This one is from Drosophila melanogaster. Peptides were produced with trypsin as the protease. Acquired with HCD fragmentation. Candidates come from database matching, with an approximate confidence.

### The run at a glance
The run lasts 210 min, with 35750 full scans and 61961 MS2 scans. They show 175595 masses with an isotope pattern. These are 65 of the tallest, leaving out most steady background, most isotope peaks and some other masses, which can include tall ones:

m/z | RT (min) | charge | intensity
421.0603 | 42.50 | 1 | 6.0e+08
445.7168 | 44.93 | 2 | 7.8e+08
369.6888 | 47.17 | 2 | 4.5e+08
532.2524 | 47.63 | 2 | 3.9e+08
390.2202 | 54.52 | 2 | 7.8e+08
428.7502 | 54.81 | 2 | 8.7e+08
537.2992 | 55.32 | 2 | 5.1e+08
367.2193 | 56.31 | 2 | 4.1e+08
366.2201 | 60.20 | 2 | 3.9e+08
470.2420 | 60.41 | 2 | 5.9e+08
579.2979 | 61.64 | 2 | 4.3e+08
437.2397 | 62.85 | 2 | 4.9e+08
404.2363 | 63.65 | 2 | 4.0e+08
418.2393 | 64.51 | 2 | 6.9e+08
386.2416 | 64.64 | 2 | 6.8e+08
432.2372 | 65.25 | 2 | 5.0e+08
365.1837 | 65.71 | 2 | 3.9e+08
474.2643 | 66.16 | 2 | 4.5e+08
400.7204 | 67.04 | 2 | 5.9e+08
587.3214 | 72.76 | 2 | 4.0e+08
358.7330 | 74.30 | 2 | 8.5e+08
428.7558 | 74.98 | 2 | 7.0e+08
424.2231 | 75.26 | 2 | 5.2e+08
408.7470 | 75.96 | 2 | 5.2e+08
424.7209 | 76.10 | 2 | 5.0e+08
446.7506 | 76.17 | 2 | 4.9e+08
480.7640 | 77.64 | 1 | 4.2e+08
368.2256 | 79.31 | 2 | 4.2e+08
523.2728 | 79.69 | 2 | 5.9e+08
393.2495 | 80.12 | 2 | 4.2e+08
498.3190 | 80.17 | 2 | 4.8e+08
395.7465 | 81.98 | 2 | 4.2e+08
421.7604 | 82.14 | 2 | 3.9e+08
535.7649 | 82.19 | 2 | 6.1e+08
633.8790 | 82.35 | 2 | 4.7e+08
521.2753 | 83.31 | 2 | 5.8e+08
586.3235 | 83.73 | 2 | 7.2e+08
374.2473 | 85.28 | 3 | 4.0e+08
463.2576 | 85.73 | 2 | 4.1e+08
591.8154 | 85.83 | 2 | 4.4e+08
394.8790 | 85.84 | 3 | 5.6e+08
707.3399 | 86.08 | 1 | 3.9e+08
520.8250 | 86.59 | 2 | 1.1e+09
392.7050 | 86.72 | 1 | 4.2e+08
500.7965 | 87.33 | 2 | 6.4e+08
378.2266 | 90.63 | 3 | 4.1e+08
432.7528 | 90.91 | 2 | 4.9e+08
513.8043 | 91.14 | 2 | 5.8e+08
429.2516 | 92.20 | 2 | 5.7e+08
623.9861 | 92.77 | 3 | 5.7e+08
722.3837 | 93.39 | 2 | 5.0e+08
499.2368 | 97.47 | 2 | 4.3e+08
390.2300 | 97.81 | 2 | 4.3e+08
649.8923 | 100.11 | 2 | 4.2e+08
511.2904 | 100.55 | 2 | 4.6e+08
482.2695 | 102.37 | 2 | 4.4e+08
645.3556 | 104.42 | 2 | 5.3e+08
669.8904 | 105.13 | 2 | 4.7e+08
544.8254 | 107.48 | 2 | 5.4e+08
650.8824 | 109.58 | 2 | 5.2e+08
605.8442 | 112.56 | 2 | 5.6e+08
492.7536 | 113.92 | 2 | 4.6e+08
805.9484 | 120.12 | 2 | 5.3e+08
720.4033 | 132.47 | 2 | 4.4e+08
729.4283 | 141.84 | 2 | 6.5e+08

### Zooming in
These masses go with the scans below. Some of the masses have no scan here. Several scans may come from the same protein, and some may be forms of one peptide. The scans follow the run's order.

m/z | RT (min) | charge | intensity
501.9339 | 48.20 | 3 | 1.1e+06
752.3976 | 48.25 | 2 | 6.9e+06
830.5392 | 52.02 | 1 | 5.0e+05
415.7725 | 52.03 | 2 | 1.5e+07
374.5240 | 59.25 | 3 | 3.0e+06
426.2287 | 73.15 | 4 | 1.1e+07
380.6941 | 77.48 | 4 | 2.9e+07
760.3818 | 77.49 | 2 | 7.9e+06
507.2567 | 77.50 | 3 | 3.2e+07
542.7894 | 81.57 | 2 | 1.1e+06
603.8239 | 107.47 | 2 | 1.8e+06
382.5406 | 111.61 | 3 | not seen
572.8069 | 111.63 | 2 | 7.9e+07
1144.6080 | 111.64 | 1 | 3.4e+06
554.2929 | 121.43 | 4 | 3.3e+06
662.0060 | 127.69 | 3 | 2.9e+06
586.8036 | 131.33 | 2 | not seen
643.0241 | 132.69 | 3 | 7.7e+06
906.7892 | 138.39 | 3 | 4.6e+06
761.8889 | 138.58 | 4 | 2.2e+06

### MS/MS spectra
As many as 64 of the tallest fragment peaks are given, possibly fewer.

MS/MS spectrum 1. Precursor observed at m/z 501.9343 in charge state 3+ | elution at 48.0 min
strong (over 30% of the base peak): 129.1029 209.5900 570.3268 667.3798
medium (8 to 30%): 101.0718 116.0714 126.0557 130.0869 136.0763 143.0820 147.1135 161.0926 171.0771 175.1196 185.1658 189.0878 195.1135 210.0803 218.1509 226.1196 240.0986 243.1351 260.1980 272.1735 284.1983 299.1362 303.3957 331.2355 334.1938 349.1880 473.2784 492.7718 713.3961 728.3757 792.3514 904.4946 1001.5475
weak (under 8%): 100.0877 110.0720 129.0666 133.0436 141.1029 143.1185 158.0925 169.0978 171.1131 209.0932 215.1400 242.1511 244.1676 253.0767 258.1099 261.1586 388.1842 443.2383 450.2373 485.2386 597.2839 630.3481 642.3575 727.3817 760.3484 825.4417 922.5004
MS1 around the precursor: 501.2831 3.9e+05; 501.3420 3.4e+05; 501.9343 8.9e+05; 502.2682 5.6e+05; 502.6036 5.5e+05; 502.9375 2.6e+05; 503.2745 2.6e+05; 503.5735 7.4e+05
Fragment assignments: 101.0718 Imm-Q; 116.0714 y2-NH3++; 129.1029 y1-H2O; 130.0869 y1-NH3; 147.1135 y1; 161.0926 a2; 171.0771 b2-H2O; 189.0878 b2; 299.1362 b3-H2O; 334.1938 y6++; 349.1880 internal PPPG; 388.1842 b4; 450.2373 internal PPPGT; 473.2784 y4; 485.2386 b5; 570.3268 y5; 667.3798 y6; 904.4946 y9-H2O; 922.5004 y9; 1001.5475 y10-H2O
Candidate sequences:
  STQAPPPGTPPPQTK | confident

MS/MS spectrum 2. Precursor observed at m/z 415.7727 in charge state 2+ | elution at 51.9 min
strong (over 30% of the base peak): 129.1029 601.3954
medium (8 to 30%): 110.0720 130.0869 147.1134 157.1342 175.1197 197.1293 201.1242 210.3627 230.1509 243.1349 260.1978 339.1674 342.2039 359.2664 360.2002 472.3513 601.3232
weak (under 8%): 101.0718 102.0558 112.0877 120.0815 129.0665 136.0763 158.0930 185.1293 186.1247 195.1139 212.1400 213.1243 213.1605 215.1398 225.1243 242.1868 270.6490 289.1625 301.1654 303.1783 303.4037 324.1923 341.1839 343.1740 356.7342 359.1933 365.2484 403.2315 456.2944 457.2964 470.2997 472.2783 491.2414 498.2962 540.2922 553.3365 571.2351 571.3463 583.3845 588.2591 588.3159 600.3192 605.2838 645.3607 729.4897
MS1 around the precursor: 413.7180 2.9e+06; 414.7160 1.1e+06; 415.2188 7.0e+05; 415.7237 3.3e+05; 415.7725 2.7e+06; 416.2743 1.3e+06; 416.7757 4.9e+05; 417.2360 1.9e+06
Fragment assignments: 102.0558 Imm-E; 129.1029 y1-H2O; 130.0869 y1-NH3; 147.1134 y1; 212.1400 b2-H2O; 213.1243 b2-NH3; 230.1509 b2; 242.1868 y2-H2O; 260.1978 y2; 324.1923 internal EIV-H2O; 341.1839 b3-H2O; 342.2039 internal EIV; 356.7342 y6-NH3++; 359.1933 b3; 359.2664 y3; 365.2484 y6++; 470.2997 internal KEIV; 472.2783 b4; 472.3513 y4; 553.3365 b5-H2O; 571.3463 b5; 583.3845 y5-H2O; 601.3954 y5; 729.4897 y6
Candidate sequences:
  TKEIVLK | confident

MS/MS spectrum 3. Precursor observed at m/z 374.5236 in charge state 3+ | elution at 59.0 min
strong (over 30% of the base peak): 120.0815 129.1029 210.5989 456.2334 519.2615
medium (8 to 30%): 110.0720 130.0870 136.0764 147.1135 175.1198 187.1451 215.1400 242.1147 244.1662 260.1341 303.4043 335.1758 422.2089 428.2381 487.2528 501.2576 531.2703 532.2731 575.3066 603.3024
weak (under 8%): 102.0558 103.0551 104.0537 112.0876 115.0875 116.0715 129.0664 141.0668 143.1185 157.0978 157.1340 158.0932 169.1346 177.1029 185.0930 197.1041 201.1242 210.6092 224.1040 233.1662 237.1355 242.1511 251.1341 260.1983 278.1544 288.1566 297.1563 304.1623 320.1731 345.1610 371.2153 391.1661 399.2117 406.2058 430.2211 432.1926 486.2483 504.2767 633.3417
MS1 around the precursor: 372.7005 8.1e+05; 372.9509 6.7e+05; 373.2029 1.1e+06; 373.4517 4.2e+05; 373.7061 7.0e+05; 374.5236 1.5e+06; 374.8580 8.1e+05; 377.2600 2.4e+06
Fragment assignments: 104.0537 Imm-M; 112.0876 Imm-R-NH3; 120.0815 Imm-F; 129.0664 internal GA; 129.1029 y1-H2O; 130.0870 y1-NH3; 147.1135 y1; 157.0978 internal PS-CO; 185.0930 internal PS; 197.1041 b2-NH3; 224.1040 internal PSG-H2O; 242.1147 internal PSG; 260.1341 y5++; 278.1544 y2; 335.1758 y3; 371.2153 a5; 399.2117 b5; 422.2089 y4; 428.2381 a6; 456.2334 b6; 519.2615 y5; 575.3066 a7; 603.3024 b7
Candidate sequences:
  GRGGAGFPSGMK | confident

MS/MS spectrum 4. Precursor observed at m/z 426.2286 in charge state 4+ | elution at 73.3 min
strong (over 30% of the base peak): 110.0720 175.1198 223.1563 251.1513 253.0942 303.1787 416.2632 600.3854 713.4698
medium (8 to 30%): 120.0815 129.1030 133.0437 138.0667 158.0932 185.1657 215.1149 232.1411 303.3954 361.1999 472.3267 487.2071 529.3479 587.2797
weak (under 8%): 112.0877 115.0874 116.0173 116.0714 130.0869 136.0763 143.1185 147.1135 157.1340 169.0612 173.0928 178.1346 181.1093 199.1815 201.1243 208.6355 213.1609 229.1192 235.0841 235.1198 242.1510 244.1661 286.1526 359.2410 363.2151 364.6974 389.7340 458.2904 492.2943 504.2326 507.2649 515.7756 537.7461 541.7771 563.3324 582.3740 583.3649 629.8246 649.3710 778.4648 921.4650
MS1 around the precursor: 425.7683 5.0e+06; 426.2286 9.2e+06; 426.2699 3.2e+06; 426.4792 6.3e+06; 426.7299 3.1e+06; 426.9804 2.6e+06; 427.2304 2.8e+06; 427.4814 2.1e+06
Fragment assignments: 110.0720 Imm-H; 112.0877 Imm-R-NH3; 133.0437 Imm-C(cam); 158.0932 y1-NH3; 175.1198 y1; 185.1657 internal LV-CO; 201.1243 internal VE-CO; 208.6355 y4++; 213.1609 internal LV; 215.1149 y2-NH3; 229.1192 internal VE; 232.1411 y2; 235.0841 b2-H2O; 235.1198 internal PH; 242.1510 internal IAG; 253.0942 b2; 286.1526 y3-NH3; 303.1787 y3; 363.2151 internal PHK; 364.6974 b6++; 416.2632 y4; 487.2071 b4; 507.2649 b9++; 529.3479 y5; 587.2797 b10++
Candidate sequences:
  HDPHKLVEGC(+57.02)LIAGR | confident

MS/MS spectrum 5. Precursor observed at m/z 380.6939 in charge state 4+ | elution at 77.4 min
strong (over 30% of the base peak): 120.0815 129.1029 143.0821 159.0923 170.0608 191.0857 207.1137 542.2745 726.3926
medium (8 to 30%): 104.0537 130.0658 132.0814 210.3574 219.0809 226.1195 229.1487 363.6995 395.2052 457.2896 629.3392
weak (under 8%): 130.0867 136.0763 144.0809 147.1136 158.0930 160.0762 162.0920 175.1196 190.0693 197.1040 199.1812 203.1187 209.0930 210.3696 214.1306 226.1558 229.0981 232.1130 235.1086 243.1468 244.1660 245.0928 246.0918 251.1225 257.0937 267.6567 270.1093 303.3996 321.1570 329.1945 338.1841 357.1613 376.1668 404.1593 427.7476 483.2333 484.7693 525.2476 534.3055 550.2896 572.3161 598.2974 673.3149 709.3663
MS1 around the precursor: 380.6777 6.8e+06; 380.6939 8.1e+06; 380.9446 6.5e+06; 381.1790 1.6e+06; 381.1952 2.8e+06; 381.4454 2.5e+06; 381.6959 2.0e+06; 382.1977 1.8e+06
Fragment assignments: 104.0537 Imm-M; 120.0815 Imm-F; 129.1029 y1-H2O; 130.0867 y1-NH3; 147.1136 y1; 159.0923 Imm-W; 226.1558 y2-H2O; 229.1487 y4++; 244.1660 y2; 270.1093 internal PGD; 363.6995 y7++; 427.7476 y8++; 457.2896 y4; 483.2333 internal PGDGR; 484.7693 y9++; 550.2896 y10++; 572.3161 y5; 629.3392 y6; 709.3663 y7-NH3; 726.3926 y7
Candidate sequences:
  WSFMNKPGDGRPK | confident

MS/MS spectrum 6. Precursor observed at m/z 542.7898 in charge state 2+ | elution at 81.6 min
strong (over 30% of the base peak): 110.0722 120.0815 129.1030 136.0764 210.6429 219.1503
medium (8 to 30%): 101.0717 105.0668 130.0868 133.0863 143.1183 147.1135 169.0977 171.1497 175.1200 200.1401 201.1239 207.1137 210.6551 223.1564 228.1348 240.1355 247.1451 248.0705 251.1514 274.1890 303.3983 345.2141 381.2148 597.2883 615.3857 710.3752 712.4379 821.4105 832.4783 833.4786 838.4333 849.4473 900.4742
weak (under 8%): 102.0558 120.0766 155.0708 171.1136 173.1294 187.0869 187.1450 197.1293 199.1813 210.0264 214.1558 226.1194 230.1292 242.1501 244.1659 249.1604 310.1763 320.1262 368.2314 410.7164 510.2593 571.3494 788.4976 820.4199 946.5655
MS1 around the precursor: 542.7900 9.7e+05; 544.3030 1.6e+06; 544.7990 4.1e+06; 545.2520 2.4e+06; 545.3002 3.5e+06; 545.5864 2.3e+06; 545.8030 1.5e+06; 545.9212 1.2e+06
Fragment assignments: 101.0717 Imm-Q; 102.0558 Imm-E; 120.0815 Imm-F; 129.1030 y1-H2O; 130.0868 y1-NH3; 136.0764 Imm-Y; 147.1135 y1; 219.1503 a2; 247.1451 b2; 310.1763 y2; 381.2148 y3; 410.7164 y7-H2O++; 510.2593 y4; 597.2883 y5; 710.3752 y6; 820.4199 y7-H2O; 821.4105 y7-NH3; 838.4333 y7
Candidate sequences:
  FVQISEAYK | confident

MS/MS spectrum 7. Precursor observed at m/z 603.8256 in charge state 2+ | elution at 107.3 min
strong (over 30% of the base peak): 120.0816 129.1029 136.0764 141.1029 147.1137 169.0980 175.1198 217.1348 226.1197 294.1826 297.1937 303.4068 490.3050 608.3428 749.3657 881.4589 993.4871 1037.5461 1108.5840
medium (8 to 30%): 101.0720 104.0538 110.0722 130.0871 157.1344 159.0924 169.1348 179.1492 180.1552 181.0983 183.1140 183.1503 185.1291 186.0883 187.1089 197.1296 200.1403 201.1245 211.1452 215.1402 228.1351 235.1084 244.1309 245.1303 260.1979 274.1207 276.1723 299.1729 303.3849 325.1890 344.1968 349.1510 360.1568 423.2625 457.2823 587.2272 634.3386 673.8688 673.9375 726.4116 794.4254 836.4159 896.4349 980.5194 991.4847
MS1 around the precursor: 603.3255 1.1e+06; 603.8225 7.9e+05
Fragment assignments: 101.0720 Imm-Q; 129.1029 y1-H2O; 130.0871 y1-NH3; 136.0764 Imm-Y; 141.1029 a2; 147.1137 y1; 159.0924 Imm-W; 169.0980 b2; 226.1197 b3; 228.1351 internal AGV; 244.1309 internal GVS; 260.1979 y2; 297.1937 a4; 325.1890 b4; 349.1510 internal GQY; 423.2625 y3; 608.3428 y5; 794.4254 y6; 881.4589 y7; 980.5194 y8; 1037.5461 y9; 1108.5840 y10
Candidate sequences:
  PAGVSWGQYLK via the M+1 peak | confident

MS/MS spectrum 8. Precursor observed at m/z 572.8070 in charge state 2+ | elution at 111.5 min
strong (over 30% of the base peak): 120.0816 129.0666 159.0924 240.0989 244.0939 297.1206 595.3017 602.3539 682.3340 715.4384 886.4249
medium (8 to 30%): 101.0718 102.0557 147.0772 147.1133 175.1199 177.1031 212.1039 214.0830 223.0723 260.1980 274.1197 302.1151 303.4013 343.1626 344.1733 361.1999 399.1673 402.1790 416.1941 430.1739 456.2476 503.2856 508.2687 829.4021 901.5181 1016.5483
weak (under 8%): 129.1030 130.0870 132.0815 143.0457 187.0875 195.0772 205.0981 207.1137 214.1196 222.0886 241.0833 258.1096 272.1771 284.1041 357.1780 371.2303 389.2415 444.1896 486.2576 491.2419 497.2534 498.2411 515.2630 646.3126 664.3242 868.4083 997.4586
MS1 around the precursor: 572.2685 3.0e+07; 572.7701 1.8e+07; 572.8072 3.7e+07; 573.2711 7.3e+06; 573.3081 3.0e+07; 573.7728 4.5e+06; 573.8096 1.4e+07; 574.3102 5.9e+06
Fragment assignments: 101.0718 a2; 102.0557 Imm-E; 129.0666 b2; 129.1030 y1-H2O; 130.0870 y1-NH3; 147.1133 y1; 159.0924 Imm-W; 244.0939 b3; 260.1980 y2; 343.1626 internal VNE; 357.1780 internal NEI; 371.2303 y3-H2O; 389.2415 y3; 402.1790 a4; 430.1739 b4; 456.2476 internal IVNE; 486.2576 y4-NH3; 503.2856 y4; 602.3539 y5; 715.4384 y6; 901.5181 y7; 1016.5483 y8
Candidate sequences:
  GADWIVNEIK | confident
Apparently also in the isolation window: EQGFSSFWR/2 at m/z 572.27, with 175.1199 y1; 258.1096 b2; 361.1999 y2; 508.2687 y3; 595.3017 y4; 682.3340 y5; 829.4021 y6; 886.4249 y7

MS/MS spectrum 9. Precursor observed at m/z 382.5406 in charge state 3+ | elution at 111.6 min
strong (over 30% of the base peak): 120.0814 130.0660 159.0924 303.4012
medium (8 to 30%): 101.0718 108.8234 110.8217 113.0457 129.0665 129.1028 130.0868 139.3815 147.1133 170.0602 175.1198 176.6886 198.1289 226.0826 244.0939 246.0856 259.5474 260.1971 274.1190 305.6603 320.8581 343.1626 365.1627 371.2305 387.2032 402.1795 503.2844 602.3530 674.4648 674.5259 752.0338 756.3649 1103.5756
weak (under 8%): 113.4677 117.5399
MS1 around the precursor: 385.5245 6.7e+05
Fragment assignments: 101.0718 a2; 129.0665 b2; 129.1028 y1-H2O; 130.0868 y1-NH3; 147.1133 y1; 159.0924 Imm-W; 226.0826 b3-H2O; 244.0939 b3; 260.1971 y2; 343.1626 internal VNE; 371.2305 y3-H2O; 503.2844 y4; 602.3530 y5; 756.3649 b7
Candidate sequences:
  GADWIVNEIK via the M+1 peak | confident

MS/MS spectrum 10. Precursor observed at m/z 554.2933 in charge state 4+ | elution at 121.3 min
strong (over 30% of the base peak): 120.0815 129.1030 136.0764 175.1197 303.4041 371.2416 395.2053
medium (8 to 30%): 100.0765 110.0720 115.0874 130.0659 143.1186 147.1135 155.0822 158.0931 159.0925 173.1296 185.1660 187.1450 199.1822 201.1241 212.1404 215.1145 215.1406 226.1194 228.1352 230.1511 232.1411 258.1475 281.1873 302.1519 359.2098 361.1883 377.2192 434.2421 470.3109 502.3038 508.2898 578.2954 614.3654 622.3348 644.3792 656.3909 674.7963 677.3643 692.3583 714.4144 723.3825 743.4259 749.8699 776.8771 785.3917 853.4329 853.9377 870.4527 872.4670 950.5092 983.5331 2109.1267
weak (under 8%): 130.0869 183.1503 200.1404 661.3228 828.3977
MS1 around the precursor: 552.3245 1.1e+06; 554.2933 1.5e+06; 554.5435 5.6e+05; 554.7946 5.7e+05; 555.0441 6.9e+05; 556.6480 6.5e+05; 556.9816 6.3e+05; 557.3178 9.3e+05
Fragment assignments: 120.0815 Imm-F; 136.0764 Imm-Y; 155.0822 internal GP; 158.0931 y1-NH3; 175.1197 y1; 200.1404 internal NL-CO; 212.1404 b2-H2O; 215.1145 y2-NH3; 228.1352 internal NL; 230.1511 b2; 232.1411 y2; 302.1519 internal FGP; 359.2098 b3-H2O; 377.2192 b3; 395.2053 y3; 434.2421 b4; 508.2898 y4; 622.3348 y5; 644.3792 b6; 692.3583 y11++; 723.3825 y6; 749.8699 y12++; 776.8771 y13-NH3++; 785.3917 y13++; 853.4329 b15++; 853.9377 b15++ isotope; 870.4527 y7; 983.5331 y8
Candidate sequences:
  TKFGPLADEDRIFTNLYGR via the M+1 peak | confident

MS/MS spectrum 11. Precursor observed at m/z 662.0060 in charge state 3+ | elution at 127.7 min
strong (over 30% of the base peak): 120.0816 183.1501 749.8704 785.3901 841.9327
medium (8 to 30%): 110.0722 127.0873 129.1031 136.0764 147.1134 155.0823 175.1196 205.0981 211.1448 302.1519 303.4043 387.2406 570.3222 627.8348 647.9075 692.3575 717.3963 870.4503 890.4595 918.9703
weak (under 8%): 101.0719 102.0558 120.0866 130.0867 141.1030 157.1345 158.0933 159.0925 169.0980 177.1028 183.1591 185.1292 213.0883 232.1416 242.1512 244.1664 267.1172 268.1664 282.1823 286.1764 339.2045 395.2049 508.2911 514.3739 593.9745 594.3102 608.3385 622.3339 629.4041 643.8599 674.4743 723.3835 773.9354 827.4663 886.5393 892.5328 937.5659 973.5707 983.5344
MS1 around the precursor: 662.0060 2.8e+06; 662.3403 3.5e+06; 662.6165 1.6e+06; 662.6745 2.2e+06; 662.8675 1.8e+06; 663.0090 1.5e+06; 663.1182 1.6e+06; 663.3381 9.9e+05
Fragment assignments: 102.0558 Imm-E; 120.0816 Imm-F; 127.0873 internal GP-CO; 136.0764 Imm-Y; 155.0823 internal GP; 157.1345 internal LA-CO; 158.0933 y1-NH3; 175.1196 y1; 177.1028 a2; 183.1501 internal PL-CO; 185.1292 internal LA; 205.0981 b2; 211.1448 internal PL; 232.1416 y2; 268.1664 internal GPL; 282.1823 internal PLA; 302.1519 b3; 339.2045 internal GPLA; 395.2049 y3; 508.2911 y4; 570.3222 y9++; 593.9745 y15+++; 594.3102 y15+++ isotope; 622.3339 y5; 627.8348 y10++; 692.3575 y11++; 723.3835 y6; 749.8704 y12++; 785.3901 y13++; 841.9327 y14++; 870.4503 y7; 890.4595 y15++; 918.9703 y16++; 983.5344 y8
Candidate sequences:
  FGPLADEDRIFTNLYGR | confident

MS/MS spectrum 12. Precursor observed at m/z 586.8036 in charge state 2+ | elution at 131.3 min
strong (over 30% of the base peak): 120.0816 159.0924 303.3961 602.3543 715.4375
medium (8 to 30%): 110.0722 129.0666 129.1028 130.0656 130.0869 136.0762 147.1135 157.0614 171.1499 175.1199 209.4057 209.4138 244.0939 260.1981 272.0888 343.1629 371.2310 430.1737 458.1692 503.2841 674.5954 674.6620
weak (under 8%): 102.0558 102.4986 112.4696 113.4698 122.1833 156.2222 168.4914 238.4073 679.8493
Compared with scan 8, this peptide measures about 27.99 Da heavier. Recurring here: that scan's y1, y2, y4, y5 and y6. Moved by the same mass: scan 8's b2 to 157.0614, b3 to 272.0888, b4 to 458.1692.
Fragment assignments: 102.0558 Imm-E; 129.0666 a2; 129.1028 y1-H2O; 130.0869 y1-NH3; 147.1135 y1; 157.0614 b2; 159.0924 Imm-W; 244.0939 a3; 260.1981 y2; 272.0888 b3; 343.1629 internal VNE; 371.2310 y3-H2O; 430.1737 a4; 458.1692 b4; 503.2841 y4; 602.3543 y5; 715.4375 y6
Candidate sequences:
  (+27.99)-GADWIVNEIK | probable

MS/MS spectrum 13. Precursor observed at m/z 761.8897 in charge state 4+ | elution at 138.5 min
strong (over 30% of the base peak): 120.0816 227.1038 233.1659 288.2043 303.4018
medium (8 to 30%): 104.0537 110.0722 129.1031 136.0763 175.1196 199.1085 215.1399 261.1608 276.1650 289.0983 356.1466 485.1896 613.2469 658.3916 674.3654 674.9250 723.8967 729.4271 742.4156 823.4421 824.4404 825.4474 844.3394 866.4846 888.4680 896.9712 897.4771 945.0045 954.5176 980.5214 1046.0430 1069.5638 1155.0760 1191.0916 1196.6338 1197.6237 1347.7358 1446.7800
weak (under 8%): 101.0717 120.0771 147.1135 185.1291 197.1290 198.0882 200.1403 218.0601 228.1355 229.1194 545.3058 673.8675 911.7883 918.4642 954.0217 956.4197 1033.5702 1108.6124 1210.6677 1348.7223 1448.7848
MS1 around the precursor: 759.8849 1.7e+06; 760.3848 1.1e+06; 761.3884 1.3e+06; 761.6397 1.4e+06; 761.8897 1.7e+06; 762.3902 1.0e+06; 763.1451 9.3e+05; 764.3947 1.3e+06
Fragment assignments: 101.0717 Imm-Q; 104.0537 Imm-M; 110.0722 Imm-H; 120.0816 Imm-F; 136.0763 Imm-Y; 175.1196 y1; 185.1291 internal AL; 218.0601 internal GC(+57.02); 229.1194 internal DL; 233.1659 a2; 261.1608 b2; 288.2043 y2; 289.0983 internal GC(+57.02)A; 723.8967 y11++; 742.4156 y6; 945.0045 y16++; 980.5214 y17++; 1033.5702 y8; 1046.0430 y18++; 1155.0760 y20++; 1196.6338 y9; 1446.7800 y11
Candidate sequences:
  FLGC(+57.02)ALASMMAGSQAVHLYYKPLEDLR via the M+3 peak | probable

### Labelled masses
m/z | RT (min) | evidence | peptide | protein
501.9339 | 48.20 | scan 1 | STQAPPPGTPPPQTK | ND-51
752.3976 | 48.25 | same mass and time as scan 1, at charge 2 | STQAPPPGTPPPQTK | ND-51
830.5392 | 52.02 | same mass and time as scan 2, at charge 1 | TKEIVLK | ND-51
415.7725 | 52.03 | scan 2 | TKEIVLK | ND-51
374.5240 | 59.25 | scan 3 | GRGGAGFPSGMK | ND-51
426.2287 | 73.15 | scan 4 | HDPHKLVEGC(+57.02)LIAGR | ND-51
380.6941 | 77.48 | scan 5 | WSFMNKPGDGRPK | ND-51
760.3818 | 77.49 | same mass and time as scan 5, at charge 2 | WSFMNKPGDGRPK | ND-51
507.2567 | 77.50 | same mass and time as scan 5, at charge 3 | WSFMNKPGDGRPK | ND-51
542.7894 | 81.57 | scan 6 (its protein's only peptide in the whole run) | FVQISEAYK | DnaJ-60 (rests on one peptide)
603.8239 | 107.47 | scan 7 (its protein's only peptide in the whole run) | PAGVSWGQYLK via the M+1 peak | sloth2 (rests on one peptide)
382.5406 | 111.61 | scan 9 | GADWIVNEIK via the M+1 peak | ND-51
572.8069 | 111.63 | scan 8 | GADWIVNEIK | ND-51
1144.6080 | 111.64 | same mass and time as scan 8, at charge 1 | GADWIVNEIK | ND-51
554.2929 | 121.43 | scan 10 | TKFGPLADEDRIFTNLYGR via the M+1 peak | ND-51
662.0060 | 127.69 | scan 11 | FGPLADEDRIFTNLYGR | ND-51
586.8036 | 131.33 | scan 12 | (+27.99)-GADWIVNEIK | ND-51
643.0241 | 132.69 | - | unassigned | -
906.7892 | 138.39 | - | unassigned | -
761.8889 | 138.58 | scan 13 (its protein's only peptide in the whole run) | FLGC(+57.02)ALASMMAGSQAVHLYYKPLEDLR via the M+3 peak | sloth2 (rests on one peptide)

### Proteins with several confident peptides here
- Scans 1, 2, 3, 4, 5, 8, 9, 10, 11 and 12: 8 peptides of NADH dehydrogenase [ubiquinone] flavoprotein 1, mitochondrial (ND-51, Q9VMI3). These scans cover residues 30-63, 80-96, 102-126 and 148-162 of its 474 residues.
- Scans 7 and 13: 2 peptides of Ubiquinol-cytochrome c reductase complex assembly factor 6 (sloth2, B7Z0X7). These scans cover residues 2-39 of its 61 residues.